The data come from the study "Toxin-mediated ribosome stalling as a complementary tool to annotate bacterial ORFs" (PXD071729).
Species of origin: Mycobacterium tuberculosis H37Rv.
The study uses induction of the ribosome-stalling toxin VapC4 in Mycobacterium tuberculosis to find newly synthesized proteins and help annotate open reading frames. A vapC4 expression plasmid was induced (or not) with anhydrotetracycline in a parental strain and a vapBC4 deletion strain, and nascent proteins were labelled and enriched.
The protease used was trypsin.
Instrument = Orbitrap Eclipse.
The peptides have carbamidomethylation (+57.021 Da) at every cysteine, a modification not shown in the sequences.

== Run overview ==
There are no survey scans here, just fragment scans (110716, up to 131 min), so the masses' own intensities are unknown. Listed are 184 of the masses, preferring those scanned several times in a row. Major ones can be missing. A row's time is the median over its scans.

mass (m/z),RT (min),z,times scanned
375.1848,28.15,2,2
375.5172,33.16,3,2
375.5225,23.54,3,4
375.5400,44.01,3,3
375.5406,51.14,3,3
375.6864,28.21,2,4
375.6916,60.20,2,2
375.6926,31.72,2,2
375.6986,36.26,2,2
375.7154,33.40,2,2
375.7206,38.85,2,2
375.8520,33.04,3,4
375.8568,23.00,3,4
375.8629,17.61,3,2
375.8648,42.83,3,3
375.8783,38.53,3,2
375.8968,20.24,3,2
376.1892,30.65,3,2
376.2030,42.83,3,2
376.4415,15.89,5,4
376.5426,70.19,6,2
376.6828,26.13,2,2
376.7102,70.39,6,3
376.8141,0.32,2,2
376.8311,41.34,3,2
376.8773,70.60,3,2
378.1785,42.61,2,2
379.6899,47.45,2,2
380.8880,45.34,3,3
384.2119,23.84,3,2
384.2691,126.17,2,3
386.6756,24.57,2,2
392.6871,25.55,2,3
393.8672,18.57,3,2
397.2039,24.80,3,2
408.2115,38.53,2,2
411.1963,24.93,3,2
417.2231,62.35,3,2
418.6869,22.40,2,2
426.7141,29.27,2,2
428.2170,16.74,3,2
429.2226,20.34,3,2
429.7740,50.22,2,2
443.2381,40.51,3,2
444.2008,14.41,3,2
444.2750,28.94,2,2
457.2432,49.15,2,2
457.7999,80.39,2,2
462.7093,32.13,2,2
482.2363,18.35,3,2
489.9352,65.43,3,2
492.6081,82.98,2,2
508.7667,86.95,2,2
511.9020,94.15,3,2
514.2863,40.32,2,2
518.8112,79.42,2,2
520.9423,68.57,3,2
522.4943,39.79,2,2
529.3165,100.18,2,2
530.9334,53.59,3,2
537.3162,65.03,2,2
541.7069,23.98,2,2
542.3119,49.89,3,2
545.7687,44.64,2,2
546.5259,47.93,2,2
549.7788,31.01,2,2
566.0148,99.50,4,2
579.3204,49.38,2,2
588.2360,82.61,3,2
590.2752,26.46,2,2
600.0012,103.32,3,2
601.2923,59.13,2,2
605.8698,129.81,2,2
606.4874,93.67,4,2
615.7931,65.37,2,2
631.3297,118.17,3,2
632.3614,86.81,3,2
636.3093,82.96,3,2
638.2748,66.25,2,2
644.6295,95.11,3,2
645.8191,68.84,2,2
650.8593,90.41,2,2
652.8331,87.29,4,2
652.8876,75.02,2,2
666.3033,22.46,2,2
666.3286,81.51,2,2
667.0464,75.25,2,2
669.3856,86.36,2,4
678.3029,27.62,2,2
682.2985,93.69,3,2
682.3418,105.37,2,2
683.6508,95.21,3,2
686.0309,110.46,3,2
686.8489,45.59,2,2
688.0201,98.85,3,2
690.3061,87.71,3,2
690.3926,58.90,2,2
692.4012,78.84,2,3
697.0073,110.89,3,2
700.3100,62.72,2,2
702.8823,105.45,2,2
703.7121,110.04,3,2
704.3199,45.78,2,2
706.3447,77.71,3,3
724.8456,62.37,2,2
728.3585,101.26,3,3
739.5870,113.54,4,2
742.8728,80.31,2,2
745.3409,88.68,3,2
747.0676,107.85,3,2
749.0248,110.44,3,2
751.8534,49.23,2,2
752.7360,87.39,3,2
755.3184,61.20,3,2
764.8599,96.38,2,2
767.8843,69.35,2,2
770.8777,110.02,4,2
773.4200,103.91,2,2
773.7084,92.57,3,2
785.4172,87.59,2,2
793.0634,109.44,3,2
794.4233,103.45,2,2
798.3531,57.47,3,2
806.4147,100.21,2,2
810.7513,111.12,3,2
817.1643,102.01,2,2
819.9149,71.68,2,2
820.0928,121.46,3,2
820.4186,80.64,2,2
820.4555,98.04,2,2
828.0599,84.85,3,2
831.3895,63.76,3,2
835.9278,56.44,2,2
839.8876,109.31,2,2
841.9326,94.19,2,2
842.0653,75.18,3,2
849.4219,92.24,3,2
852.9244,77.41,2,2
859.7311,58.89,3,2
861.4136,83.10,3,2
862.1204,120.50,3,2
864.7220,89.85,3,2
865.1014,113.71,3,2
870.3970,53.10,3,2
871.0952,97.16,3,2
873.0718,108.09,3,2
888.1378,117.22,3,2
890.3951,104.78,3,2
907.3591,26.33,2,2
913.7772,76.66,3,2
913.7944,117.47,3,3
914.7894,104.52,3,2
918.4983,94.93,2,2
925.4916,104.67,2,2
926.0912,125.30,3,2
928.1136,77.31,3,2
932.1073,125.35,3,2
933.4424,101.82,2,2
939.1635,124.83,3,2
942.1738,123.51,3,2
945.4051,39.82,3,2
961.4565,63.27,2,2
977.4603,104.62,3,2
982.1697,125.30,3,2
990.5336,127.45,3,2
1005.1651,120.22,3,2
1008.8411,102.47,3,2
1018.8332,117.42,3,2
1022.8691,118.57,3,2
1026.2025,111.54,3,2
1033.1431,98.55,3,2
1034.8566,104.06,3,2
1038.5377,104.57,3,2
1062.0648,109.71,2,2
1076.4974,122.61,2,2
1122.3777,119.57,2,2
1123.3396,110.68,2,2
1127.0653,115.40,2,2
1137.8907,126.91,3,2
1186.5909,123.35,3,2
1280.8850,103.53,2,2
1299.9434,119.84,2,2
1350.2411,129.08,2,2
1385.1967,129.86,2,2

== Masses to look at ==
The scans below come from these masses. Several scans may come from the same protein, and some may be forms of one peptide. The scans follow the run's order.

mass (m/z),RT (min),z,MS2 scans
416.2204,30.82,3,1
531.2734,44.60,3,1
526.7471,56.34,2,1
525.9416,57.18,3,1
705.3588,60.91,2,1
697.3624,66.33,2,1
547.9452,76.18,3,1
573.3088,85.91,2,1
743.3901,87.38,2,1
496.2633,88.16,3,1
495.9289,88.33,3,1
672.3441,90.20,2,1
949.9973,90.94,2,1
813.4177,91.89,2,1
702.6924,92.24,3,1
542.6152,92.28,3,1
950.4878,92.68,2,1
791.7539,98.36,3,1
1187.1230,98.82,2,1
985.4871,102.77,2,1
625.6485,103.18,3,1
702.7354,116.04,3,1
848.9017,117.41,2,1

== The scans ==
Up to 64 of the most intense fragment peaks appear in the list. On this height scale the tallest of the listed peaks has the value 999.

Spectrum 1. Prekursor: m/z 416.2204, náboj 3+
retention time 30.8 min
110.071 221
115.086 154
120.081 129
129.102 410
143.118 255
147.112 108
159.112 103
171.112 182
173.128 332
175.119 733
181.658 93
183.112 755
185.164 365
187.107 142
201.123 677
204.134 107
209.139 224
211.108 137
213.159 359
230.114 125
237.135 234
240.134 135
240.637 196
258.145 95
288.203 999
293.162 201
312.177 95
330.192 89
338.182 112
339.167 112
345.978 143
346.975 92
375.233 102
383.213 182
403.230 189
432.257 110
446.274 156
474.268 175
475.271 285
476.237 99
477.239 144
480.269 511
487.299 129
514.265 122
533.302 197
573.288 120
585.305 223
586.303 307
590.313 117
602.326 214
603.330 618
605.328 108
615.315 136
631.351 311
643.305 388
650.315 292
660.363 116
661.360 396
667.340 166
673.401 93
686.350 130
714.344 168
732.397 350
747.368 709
Match: AATQKPPGDSFK (90%)
Source protein: Enoyl-CoA hydratase EchA19 (echA19, O53561)
Peaks accounted for:
747.37 y7
129.10 y1-18
650.32 y6
115.09 a2
477.24 b10^2
120.08 imm. F
147.11 y1

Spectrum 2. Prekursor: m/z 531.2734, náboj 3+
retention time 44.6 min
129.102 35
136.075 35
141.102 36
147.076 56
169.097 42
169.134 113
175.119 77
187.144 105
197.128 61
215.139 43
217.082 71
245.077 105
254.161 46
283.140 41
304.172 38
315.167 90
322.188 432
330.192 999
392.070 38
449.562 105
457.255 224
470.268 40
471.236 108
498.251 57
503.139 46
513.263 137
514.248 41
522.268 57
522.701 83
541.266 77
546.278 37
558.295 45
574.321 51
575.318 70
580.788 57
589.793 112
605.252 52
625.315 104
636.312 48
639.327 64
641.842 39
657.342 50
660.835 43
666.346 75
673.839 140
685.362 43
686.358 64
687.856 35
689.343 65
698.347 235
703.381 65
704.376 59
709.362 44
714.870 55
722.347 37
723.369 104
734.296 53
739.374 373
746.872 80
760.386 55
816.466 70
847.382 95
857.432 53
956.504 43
Match: VPPRPYVM[+15.9949]PHSPAAG (90%)
Source protein: PPE family protein PPE18 (PPE18, L7N675)
Peaks accounted for:
698.35 y13^2
169.13 a2
723.37 b13^2
315.17 y4
746.87 y14^2
666.35 y13-64^2
689.34 y13-18^2
639.33 b11^2
197.13 b2
498.25 y14^3
147.08 y2
714.87 y14-64^2
636.31 y7
956.50 b8
136.08 imm. Y
687.86 b12^2

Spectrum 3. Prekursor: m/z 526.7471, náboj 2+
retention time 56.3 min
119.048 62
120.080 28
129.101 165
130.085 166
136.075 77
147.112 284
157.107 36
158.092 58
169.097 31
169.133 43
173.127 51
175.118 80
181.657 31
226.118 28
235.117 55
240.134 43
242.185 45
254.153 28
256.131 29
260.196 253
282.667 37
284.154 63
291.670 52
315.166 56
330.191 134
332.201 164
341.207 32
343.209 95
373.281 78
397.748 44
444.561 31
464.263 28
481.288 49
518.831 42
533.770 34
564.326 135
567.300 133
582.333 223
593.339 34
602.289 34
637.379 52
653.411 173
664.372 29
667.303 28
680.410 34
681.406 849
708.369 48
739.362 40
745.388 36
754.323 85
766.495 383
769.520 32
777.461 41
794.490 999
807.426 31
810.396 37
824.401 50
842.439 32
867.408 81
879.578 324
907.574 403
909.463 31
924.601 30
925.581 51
Match: NALSTEMMR (90%)
Source protein: Enoyl-CoA hydratase EchA19 (echA19, O53561)
Peaks accounted for:
754.32 y6
867.41 y7
175.12 y1
158.09 a2
157.11 y1-18
667.30 y5
Looks chimeric with: RQPVTVLLK (2+), giving y1 147.11, y2 260.20, y3 373.28, b4 481.29, b5 582.33, b6 681.41, y7 769.52, b7 794.49, b8 907.57

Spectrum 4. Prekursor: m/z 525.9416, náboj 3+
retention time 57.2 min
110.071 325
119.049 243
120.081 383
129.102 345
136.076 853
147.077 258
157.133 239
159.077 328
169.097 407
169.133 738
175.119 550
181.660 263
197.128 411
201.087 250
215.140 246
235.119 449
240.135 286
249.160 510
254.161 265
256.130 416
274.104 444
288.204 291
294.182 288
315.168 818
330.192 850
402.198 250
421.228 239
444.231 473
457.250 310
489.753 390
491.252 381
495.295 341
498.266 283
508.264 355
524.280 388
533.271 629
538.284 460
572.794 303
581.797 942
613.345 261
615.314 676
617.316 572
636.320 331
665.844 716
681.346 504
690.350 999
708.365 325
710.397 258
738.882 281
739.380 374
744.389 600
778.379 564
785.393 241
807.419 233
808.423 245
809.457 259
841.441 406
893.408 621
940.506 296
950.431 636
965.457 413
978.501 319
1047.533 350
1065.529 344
Relative to scan 2, this peptide measures about 16.00 Da lighter. Shared peaks include that scan's b2, y2, y4 and y7. Shifted by that mass, divided by the ion's charge: scan 2's b8 to 940.51, y13^2 to 690.35, y14^2 to 738.88.
Match: VPPRPYVMPHSPAAG (99%)
Source protein: PPE family protein PPE18 (PPE18, L7N675)
Peaks accounted for:
690.35 y13^2
136.08 imm. Y
315.17 y4
169.13 a2
744.39 internal PRPYVM
681.35 y13-18^2
256.13 internal SPA
197.13 b2
739.38 y14^2 isotope
636.32 y7
110.07 imm. H
940.51 b8
294.18 b3
240.14 internal PAA
738.88 y14^2
613.35 internal PRPYV
809.46 b7
710.40 b6
147.08 y2
402.20 y5
Looks chimeric with: TGDYGTYFK (2+), giving b2 159.08, b3 274.10, y5 615.31, y6 778.38, y7 893.41, y8 950.43

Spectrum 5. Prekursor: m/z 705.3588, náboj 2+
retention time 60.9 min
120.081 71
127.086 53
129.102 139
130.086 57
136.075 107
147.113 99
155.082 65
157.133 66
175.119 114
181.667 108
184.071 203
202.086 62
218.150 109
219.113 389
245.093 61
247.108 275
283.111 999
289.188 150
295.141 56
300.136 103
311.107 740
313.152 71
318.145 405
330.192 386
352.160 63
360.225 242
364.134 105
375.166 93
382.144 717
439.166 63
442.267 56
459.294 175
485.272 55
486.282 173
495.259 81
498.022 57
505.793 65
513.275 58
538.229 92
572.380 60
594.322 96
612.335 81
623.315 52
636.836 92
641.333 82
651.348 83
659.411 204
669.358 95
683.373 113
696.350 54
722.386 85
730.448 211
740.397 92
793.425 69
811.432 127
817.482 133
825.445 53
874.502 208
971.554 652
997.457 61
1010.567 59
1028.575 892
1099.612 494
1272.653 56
Match: M[+15.9949]YAGPGSASLVAAAK (99%)
Source protein: a variant or close relative of PPE family protein PPE18 (PPE18, L7N675)
Peaks accounted for:
283.11 a2
1028.58 y12
311.11 b2
382.14 b3
971.55 y11
1099.61 y13
318.15 b3-64
247.11 b2-64
360.23 y4
730.45 y8
874.50 y10
659.41 y7
459.29 y5
486.28 y11^2
289.19 y3
129.10 y1-18
817.48 y9
218.15 y2
136.08 imm. Y
364.13 b3-18
147.11 y1
375.17 b4-64
313.15 internal PGSA
155.08 internal GP
439.17 b4
572.38 y6
1010.57 y12-18
130.09 y1-17
442.27 y5-17
696.35 prec-18^2
127.09 internal GP-28

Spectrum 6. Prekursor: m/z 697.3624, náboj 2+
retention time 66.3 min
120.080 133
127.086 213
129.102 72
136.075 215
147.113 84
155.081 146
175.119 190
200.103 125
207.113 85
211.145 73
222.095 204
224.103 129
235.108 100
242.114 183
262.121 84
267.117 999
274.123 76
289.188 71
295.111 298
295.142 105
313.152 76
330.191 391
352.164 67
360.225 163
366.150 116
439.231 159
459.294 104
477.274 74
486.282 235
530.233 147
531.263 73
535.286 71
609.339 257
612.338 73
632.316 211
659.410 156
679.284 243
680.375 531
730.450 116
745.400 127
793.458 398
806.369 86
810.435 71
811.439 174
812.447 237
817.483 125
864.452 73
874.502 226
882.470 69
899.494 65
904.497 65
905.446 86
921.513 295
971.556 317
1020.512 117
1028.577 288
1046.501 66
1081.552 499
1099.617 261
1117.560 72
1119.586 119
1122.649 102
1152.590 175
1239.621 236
Relative to scan 5, this peptide measures about 15.99 Da lighter. Shared peaks include scan 5's y7, y8, y9, y10, y11, y11^2, y12 and y13. Shifted by that mass: scan 5's b2 to 295.11, b3 to 366.15.
Match: MYAGPGSASLVAAAK (99%)
Source protein: a variant or close relative of PPE family protein PPE18 (PPE18, L7N675)
Peaks accounted for:
267.12 a2
971.56 y11
295.11 b2
1028.58 y12
1099.62 y13
486.28 y11^2
874.50 y10
136.08 imm. Y
360.23 y4
659.41 y7
817.48 y9
366.15 b3
730.45 y8
459.29 y5
147.11 y1
477.27 y11-18^2
129.10 y1-18
289.19 y3
Looks chimeric with: GPSACQIAGITYR (2+), giving b2 155.08, y1 175.12, b3 242.11, b4 313.15, y3 439.23, y5 609.34, y6 680.38, y7 793.46, y8 921.51, y9 1081.55, y10 1152.59, y11 1239.62

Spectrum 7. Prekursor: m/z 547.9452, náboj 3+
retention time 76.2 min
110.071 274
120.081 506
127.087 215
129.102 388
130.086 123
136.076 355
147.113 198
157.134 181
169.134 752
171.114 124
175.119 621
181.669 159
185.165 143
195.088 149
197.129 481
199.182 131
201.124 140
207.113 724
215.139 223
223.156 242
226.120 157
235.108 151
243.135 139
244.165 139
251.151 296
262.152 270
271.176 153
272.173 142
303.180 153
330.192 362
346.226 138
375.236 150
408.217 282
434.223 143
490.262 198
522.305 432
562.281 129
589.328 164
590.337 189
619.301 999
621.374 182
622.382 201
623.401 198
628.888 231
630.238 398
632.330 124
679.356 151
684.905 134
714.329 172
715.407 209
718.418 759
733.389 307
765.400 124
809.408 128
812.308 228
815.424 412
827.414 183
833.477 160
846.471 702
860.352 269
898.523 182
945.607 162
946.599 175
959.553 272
Match: GPGQM[+15.9949]LGGLPVGQMGAR (90%)
Source protein: PPE family protein PPE18 (PPE18, L7N675)
Peaks accounted for:
619.30 y6
175.12 y1
815.42 y8
408.22 y8^2
127.09 a2
827.41 b9
714.33 b8
303.18 y3
434.22 y4
562.28 y5
809.41 b9-18
Looks chimeric with: HLLTAADLSR (2+), giving b2 251.15, y2 262.15, y3 375.24, y4 490.26, y7 733.39, y8 846.47, y9 959.55

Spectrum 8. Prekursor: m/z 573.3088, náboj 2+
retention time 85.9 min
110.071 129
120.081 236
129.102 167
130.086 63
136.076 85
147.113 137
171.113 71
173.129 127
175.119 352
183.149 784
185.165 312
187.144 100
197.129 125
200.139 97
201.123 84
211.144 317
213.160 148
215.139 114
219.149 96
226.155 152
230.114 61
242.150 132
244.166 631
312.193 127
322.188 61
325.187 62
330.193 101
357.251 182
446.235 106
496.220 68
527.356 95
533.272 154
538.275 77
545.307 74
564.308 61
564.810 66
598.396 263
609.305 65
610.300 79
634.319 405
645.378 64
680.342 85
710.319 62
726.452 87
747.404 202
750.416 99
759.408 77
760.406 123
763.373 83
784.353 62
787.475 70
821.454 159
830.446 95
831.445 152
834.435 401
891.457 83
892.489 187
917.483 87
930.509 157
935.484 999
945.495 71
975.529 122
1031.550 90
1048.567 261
Match: PLTSLTSAAER (90%)
Source protein: PPE family protein PPE18 (PPE18, L7N675)
Peaks accounted for:
935.48 y9
183.15 a2
634.32 y6
834.44 y8
175.12 y1
211.14 b2
1048.57 y10
747.40 y7
533.27 y5
312.19 b3
173.13 internal SL-28
197.13 internal LT-18
215.14 internal LT
446.24 y4
187.14 internal LT-28
1031.55 y10-17
917.48 y9-18
201.12 internal SL
564.81 prec-18^2 isotope
230.11 internal SAA
564.31 prec-18^2

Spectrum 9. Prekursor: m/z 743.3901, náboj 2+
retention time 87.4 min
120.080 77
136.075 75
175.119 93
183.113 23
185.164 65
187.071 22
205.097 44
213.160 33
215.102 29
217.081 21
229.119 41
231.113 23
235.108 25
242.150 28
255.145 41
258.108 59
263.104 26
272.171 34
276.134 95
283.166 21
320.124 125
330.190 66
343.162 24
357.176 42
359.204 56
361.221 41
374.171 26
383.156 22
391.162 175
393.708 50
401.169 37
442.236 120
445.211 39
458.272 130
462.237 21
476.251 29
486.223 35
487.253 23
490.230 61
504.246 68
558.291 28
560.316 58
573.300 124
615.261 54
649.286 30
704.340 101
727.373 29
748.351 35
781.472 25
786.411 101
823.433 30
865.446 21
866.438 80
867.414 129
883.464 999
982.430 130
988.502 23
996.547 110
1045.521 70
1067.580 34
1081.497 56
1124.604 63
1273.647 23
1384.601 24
Match: VDFGALPPEINSAR (99%)
Source protein: PPE family protein PPE18 (PPE18, L7N675) (or a close relative)
Peaks accounted for:
883.46 y8
391.16 internal DFGA
320.12 internal DFG
442.24 y8^2
996.55 y9
786.41 y7
276.13 internal FGA
175.12 y1
866.44 y8-17
120.08 imm. F
1124.60 y11
490.23 b5
560.32 y5
393.71 y7^2
205.10 internal FG
1067.58 y10
215.10 b2
242.15 internal GAL
263.10 internal DF
235.11 internal DF-28
462.24 a5
865.45 y8-18
Looks chimeric with: AGEVEYVPSSEVDYMDVSPR (3+), giving b3 258.11, y2 272.17, b4 357.18, y3 359.20, y4 458.27, b5 486.22, y5 573.30, b6 649.29, y6 704.34, b7 748.35, y8 982.43, y9 1081.50, y12 1384.60

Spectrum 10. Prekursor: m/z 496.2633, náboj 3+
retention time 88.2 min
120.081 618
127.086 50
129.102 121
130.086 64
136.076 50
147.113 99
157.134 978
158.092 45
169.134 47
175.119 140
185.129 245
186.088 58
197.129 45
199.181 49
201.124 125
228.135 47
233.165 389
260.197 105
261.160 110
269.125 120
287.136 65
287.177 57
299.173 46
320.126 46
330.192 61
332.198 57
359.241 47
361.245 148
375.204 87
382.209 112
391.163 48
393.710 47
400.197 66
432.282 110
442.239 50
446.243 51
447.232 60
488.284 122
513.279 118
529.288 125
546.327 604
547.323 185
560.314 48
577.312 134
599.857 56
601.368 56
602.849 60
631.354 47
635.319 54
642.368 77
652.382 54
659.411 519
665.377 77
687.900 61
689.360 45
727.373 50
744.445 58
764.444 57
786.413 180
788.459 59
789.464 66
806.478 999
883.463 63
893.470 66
Match: VDFGALPPEINSAR selected as M+1 (90%)
Source protein: PPE family protein PPE18 (PPE18, L7N675) (or a close relative)
Peaks accounted for:
120.08 imm. F
786.41 y7
175.12 y1
883.46 y8
447.23 y4
442.24 y8^2
560.31 y5
393.71 y7^2
689.36 y6
158.09 y1-17

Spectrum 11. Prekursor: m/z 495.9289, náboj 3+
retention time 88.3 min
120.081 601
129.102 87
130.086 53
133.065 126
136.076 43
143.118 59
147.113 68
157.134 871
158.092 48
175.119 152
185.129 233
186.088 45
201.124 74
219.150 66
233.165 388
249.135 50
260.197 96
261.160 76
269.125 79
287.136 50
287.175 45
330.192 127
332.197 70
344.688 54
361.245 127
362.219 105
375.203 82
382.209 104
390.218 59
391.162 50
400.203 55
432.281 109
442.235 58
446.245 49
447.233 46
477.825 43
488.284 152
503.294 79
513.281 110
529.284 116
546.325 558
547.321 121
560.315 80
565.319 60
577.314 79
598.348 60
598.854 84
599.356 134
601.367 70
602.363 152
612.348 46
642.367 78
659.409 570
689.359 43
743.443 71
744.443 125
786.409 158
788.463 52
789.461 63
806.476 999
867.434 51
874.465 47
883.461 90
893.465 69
The same neutral mass as scan 9, in a different charge state. The peaks in common include that scan's y1, y5, y7, y8 and y8^2.
Match: VDFGALPPEINSAR (90%)
Source protein: PPE family protein PPE18 (PPE18, L7N675) (or a close relative)
Peaks accounted for:
120.08 imm. F
786.41 y7
175.12 y1
883.46 y8
560.32 y5
442.24 y8^2
158.09 y1-17
447.23 y4
689.36 y6
Looks chimeric with: ALFINATLK (2+), giving y1 147.11, b2 185.13, y2 260.20, b3 332.20, y3 361.25, y4 432.28, y5 546.33, y6 659.41, y7 806.48

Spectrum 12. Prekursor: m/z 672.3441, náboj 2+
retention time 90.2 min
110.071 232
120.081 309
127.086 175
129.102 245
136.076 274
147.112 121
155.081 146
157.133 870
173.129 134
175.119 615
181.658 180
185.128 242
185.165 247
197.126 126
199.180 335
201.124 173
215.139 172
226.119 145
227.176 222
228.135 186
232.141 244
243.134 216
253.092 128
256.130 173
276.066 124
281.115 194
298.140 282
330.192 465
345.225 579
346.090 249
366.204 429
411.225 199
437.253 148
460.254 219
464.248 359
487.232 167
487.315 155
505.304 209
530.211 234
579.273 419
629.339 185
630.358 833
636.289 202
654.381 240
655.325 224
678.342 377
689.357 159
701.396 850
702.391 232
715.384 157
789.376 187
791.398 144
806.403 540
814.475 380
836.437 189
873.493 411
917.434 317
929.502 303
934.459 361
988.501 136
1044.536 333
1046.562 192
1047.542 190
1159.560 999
Match: AIDDDLAGLDLGR (99%)
Source protein: Long-chain-fatty-acid--AMP ligase FadD23 (fadD23, P9WQ47)
Peaks accounted for:
1159.56 y11
157.13 a2
701.40 y7
630.36 y6
175.12 y1
345.23 y3
814.48 y8
1044.54 y10
929.50 y9
346.09 internal DDD
232.14 y2
185.13 b2
530.21 b5
460.25 y4

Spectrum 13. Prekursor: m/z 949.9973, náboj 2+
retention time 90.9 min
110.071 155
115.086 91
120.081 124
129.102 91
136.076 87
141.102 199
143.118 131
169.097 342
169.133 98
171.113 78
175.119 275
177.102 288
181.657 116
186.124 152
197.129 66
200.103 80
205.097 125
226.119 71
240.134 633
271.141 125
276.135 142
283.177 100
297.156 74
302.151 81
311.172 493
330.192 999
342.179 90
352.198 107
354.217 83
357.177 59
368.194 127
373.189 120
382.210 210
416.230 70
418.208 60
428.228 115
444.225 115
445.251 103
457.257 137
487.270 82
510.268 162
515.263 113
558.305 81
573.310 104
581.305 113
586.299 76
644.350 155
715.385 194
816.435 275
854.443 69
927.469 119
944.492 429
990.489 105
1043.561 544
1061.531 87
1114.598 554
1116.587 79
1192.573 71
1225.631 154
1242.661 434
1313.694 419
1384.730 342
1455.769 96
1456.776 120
Match: GFAPAAAAQAVQTAAQNGVR (99%)
Source protein: PPE family protein PPE18 (PPE18, L7N675)
Peaks accounted for:
240.13 internal APA
1114.60 y11
1043.56 y10
311.17 internal APAA
1242.66 y12
944.49 y9
1313.69 y13
169.10 internal AP
1384.73 y14
177.10 a2
175.12 y1
816.44 y8
382.21 internal PAAAA
141.10 internal AP-28
715.39 y7
510.27 internal PAAAAQ
644.35 y6
1225.63 y12-17
276.14 b3
143.12 internal AV-28
205.10 b2
271.14 internal AAQ
120.08 imm. F
1456.78 y15 isotope
373.19 b4
927.47 y9-17
428.23 y4-17
444.23 b5
515.26 b6
573.31 y5
445.25 y4
1455.77 y15
342.18 internal AAAQ
487.27 a6
558.31 a7
200.10 internal AQ
171.11 internal AV
586.30 b7
416.23 a5

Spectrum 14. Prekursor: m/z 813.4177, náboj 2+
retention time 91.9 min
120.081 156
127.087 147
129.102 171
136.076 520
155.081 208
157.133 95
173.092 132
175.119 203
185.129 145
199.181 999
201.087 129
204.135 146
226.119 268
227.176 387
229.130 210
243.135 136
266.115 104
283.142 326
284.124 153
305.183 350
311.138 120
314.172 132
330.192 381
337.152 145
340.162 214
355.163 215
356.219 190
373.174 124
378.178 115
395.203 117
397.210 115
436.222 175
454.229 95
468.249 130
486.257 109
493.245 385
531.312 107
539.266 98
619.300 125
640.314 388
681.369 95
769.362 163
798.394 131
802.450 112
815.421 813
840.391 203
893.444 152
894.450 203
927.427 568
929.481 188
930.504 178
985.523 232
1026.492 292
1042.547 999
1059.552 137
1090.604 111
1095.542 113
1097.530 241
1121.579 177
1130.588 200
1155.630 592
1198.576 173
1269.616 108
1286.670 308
Compared with scan 7, the neutral mass is about 15.99 Da lighter. Shared peaks include that scan's y1, y6 and y8.
Match: GPGQMLGGLPVGQMGAR (98%)
Source protein: PPE family protein PPE18 (PPE18, L7N675)
Peaks accounted for:
1042.55 y11
815.42 y8
1155.63 y12
283.14 internal PGQ
1286.67 y13
985.52 y10
340.16 b4
229.13 y2-17
155.08 b2
175.12 y1
127.09 a2
798.39 y8-17
619.30 y6
Looks chimeric with: LIEATAVSAEFGMTGK (2+), giving y2 204.14, b2 227.18, y3 305.18, b3 356.22, y4 436.22, y5 493.25, y6 640.31, y8 840.39, y9 927.43, y10 1026.49, y11 1097.53, y12 1198.58, y13 1269.62

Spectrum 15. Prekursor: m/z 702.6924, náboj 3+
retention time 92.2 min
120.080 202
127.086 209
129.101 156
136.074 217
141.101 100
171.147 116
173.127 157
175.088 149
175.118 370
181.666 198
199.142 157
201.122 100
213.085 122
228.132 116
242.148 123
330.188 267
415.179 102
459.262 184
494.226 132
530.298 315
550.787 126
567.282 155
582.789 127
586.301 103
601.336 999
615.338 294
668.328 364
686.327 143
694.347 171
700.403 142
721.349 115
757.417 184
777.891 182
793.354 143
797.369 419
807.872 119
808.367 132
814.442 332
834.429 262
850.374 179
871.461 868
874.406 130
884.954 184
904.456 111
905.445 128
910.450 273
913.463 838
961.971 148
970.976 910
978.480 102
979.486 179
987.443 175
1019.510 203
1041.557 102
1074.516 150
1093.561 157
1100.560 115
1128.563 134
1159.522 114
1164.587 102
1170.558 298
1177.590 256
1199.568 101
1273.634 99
Match: AMSSLGSSLGSSGLGGGVAANLGR (90%)
Source protein: PPE family protein PPE18 (PPE18, L7N675)
Peaks accounted for:
601.34 y6
871.46 y10
175.12 y1
814.44 y9
530.30 y5
757.42 y8
459.26 y4
175.09 a2
700.40 y7
242.15 internal VAA
228.13 internal GLG
1041.56 y12

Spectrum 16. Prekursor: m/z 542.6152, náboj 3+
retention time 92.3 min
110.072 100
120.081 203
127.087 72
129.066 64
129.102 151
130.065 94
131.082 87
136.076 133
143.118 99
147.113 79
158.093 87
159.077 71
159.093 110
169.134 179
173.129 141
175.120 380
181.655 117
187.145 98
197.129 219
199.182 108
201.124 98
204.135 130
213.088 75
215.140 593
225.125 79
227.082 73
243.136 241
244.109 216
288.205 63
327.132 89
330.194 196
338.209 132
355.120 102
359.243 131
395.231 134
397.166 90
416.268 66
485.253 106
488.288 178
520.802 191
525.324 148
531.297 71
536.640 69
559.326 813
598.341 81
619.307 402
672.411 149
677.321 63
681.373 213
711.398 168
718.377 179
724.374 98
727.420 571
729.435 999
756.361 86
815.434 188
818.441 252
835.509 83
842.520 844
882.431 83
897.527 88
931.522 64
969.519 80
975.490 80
Same neutral mass as scan 14, in a different charge state and at about the same time. Recurring here: scan 14's y1, y6 and y8.
Match: GPGQMLGGLPVGQMGAR (90%)
Source protein: PPE family protein PPE18 (PPE18, L7N675)
Peaks accounted for:
619.31 y6
175.12 y1
815.43 y8
718.38 y7
158.09 y1-17
127.09 a2

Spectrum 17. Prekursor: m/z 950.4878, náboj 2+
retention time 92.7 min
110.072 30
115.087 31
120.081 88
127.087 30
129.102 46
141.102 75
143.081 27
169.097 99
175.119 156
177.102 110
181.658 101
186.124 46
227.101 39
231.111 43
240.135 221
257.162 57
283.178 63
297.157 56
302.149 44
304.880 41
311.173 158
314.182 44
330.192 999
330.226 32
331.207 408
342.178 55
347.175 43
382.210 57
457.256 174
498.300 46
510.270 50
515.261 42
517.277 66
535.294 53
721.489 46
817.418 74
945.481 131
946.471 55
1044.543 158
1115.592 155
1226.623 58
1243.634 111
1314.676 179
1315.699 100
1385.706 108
Against scan 13, the neutral mass is about 0.98 Da heavier. The peaks in common include that scan's b6 and y1. Moved by the same mass: that scan's y8 to 817.42, y9 to 945.48, y10 to 1044.54, y11 to 1115.59, y12 to 1243.63.
Match: GFAPAAAAQAVQTAAQN[+0.9840]GVR (90%)
Source protein: PPE family protein PPE18 (PPE18, L7N675)
Peaks accounted for:
331.21 y3
240.14 internal APA
1314.68 y13
311.17 internal APAA
1044.54 y10
175.12 y1
1115.59 y11
945.48 y9
1243.63 y12
177.10 a2
1385.71 y14
120.08 imm. F
817.42 y8
1226.62 y12-17
257.16 y2-17
382.21 internal PAAAA
342.18 internal AAAQ
510.27 internal PAAAAQ
314.18 y3-17
515.26 b6

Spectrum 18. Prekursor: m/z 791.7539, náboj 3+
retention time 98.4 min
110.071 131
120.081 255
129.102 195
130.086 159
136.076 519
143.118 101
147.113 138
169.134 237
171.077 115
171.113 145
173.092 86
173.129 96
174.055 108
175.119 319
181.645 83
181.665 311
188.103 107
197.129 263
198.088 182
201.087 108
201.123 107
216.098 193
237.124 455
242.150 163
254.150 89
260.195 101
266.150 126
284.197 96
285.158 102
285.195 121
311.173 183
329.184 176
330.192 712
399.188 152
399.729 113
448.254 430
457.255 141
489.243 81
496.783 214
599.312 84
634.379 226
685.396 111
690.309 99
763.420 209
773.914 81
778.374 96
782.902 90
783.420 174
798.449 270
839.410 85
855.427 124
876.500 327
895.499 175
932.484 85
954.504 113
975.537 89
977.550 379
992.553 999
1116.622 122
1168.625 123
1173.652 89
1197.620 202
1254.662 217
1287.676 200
Match: VAAAAYETAYGLTVPPPVIAENR (90%)
Source protein: PPE family protein PPE18 (PPE18, L7N675) (or a close relative)
Peaks accounted for:
992.55 y9
136.08 imm. Y
448.25 y8^2
175.12 y1
798.45 y7
496.78 y9^2
763.42 y14^2
895.50 y8
242.15 b3
171.11 b2
399.73 y7^2
285.16 internal AAAA
143.12 a2
284.20 internal VIA
975.54 y9-17
489.24 y4

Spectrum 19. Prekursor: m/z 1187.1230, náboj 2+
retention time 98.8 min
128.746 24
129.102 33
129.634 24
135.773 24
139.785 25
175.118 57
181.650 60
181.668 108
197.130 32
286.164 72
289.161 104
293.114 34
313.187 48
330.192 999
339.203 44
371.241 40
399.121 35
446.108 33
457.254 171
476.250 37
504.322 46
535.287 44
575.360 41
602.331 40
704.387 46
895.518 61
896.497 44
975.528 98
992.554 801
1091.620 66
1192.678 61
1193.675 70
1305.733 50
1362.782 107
Match: VAAAAYETAYGLTVPPPVIAENR (90%)
Source protein: PPE family protein PPE18 (PPE18, L7N675) (or a close relative)
Peaks accounted for:
992.55 y9
1362.78 y13
289.16 y2
975.53 y9-17
1193.68 y11 isotope
1091.62 y10
1192.68 y11
175.12 y1
1305.73 y12
313.19 b4
602.33 y5
293.11 internal YE
197.13 internal VP

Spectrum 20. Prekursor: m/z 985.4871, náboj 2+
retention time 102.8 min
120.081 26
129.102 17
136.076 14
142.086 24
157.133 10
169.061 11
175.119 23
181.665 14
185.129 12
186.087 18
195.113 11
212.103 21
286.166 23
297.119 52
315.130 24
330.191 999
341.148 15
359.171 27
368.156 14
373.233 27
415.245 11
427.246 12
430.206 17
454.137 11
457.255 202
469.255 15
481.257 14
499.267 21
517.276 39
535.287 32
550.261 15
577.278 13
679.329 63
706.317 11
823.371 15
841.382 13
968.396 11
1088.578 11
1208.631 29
Match: EGQAFSAAPNFAFELTAAK (60%)
Source protein: Long-chain-fatty-acid--AMP ligase FadD23 (fadD23, P9WQ47), if the peptide is right
Peaks accounted for:
297.12 b3-18
1208.63 y11
120.08 imm. F
315.13 b3
499.27 y9^2
129.10 y1-18
368.16 b4-18
841.38 b9-18
169.06 b2-18

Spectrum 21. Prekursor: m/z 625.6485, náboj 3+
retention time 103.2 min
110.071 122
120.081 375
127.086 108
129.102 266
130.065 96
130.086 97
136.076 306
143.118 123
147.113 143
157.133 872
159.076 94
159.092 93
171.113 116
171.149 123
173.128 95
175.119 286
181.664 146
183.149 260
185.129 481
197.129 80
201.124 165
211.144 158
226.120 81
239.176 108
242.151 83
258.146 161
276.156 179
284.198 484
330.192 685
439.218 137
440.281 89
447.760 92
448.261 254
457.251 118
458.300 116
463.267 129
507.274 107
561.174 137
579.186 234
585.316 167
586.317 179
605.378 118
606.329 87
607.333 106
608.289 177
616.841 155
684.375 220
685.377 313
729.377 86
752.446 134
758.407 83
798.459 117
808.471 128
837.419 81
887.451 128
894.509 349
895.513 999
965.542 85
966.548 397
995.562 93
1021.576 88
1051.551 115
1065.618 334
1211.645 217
Match: TGDSGFVSEDKFFIIGR (90%)
Source protein: Long-chain-fatty-acid--AMP ligase FadD23 (fadD23, P9WQ47)
Peaks accounted for:
120.08 imm. F
175.12 y1
1211.65 y10
752.45 y6
887.45 y16^2
605.38 y5
159.08 b2
995.56 y8
606.33 y10^2
Looks chimeric with: AIVAPIVGAFYK (2+), giving y1 147.11, b2 185.13, b3 284.20, y6 684.38, y8 894.51, y9 965.54

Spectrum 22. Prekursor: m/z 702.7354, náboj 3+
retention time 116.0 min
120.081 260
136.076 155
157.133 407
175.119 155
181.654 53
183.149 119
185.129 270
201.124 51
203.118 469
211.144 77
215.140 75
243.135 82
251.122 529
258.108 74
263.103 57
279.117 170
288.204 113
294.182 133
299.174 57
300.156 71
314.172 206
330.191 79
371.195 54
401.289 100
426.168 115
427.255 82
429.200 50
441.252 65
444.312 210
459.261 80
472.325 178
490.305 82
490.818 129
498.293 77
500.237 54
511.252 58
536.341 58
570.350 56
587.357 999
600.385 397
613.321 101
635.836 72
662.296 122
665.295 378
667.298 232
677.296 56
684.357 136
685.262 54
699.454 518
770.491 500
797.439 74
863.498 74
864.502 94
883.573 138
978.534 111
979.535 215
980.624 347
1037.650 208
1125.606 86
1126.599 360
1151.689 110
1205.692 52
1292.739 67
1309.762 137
Match: ALELADAISANGPLAVQAILR (99%)
Source protein: Enoyl-CoA hydratase EchA19 (echA19, O53561)
Peaks accounted for:
699.45 y6
770.49 y7
157.13 a2
600.39 y5
980.62 y9
185.13 b2
1037.65 y10
314.17 b3
472.33 y4
175.12 y1
883.57 y8
1309.76 y13
684.36 b7
490.82 y9^2
183.15 internal PL-28
288.20 y2
1151.69 y11
613.32 b6
401.29 y3
427.26 b4
243.14 internal LE
498.29 b5
211.14 internal PL
215.14 internal LE-28
797.44 b8
258.11 internal ADA
300.16 internal LAD
1292.74 y13-17
299.17 internal AVQ
371.20 internal LADA
1205.69 y12-17
201.12 internal IS
429.20 internal ELAD

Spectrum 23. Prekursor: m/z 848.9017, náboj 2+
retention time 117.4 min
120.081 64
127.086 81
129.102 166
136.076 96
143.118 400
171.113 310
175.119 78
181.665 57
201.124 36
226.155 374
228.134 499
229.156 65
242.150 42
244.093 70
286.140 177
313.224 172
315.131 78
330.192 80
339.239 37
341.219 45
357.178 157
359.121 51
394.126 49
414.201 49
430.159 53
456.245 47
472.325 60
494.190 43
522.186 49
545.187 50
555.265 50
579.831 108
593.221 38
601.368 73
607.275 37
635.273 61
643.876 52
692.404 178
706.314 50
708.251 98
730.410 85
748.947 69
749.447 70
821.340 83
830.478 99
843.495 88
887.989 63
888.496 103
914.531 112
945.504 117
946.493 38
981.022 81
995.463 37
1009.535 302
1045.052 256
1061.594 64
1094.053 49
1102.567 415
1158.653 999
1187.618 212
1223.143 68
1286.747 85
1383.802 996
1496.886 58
Match: no reliable match
Several fragments fit a peptide of similar m/z: VAGLDAGADDYLPKPFALEELLAR (3+), giving b2 171.11, y1 175.12, b3 228.13, b4 341.22, b5 456.25, y4 472.33, y5 601.37, y6 730.41, y7 843.50, y8 914.53, y9 1061.59, y10 1158.65, y11 1286.75, y12 1383.80, y13 1496.89

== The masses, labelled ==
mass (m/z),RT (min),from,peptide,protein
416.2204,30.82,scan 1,AATQKPPGDSFK,echA19
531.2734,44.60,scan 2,VPPRPYVM[+15.9949]PHSPAAG,PPE18
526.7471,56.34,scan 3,NALSTEMMR,echA19
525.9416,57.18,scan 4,VPPRPYVMPHSPAAG,PPE18
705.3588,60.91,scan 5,M[+15.9949]YAGPGSASLVAAAK,a variant or close relative of PPE18
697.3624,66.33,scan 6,MYAGPGSASLVAAAK,a variant or close relative of PPE18
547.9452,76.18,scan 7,GPGQM[+15.9949]LGGLPVGQMGAR,PPE18
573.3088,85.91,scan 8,PLTSLTSAAER,PPE18
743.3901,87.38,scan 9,VDFGALPPEINSAR,PPE18 (or a close relative)
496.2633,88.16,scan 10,VDFGALPPEINSAR selected as M+1,PPE18 (or a close relative)
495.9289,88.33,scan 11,VDFGALPPEINSAR,PPE18 (or a close relative)
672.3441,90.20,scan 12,AIDDDLAGLDLGR,fadD23
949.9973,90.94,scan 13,GFAPAAAAQAVQTAAQNGVR,PPE18
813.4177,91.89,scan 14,GPGQMLGGLPVGQMGAR,PPE18
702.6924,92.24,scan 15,AMSSLGSSLGSSGLGGGVAANLGR,PPE18
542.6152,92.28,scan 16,GPGQMLGGLPVGQMGAR,PPE18
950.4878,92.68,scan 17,GFAPAAAAQAVQTAAQN[+0.9840]GVR,PPE18
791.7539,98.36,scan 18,VAAAAYETAYGLTVPPPVIAENR,PPE18 (or a close relative)
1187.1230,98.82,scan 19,VAAAAYETAYGLTVPPPVIAENR,PPE18 (or a close relative)
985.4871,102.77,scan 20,EGQAFSAAPNFAFELTAAK (uncertain),"fadD23, if the peptide is right"
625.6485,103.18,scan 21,TGDSGFVSEDKFFIIGR,fadD23
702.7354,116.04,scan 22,ALELADAISANGPLAVQAILR,echA19
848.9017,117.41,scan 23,unlabelled,-

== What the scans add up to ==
- Scans 1, 3 and 22: 3 peptides of Enoyl-CoA hydratase EchA19 (echA19, O53561). These scans cover residues 30-38, 73-84 and 198-218 of its 266 residues.
- Scans 2, 4, 5, 6, 7, 8, 9, 10, 11, 13, 14, 15, 16, 17, 18 and 19: 8 peptides of PPE family protein PPE18 (PPE18, L7N675) or of its close relatives.
- Scans 12 and 21: 2 peptides of Long-chain-fatty-acid--AMP ligase FadD23 (fadD23, P9WQ47). These scans cover residues 280-292 and 444-460 of its 584 residues. Scan 20 may belong here too.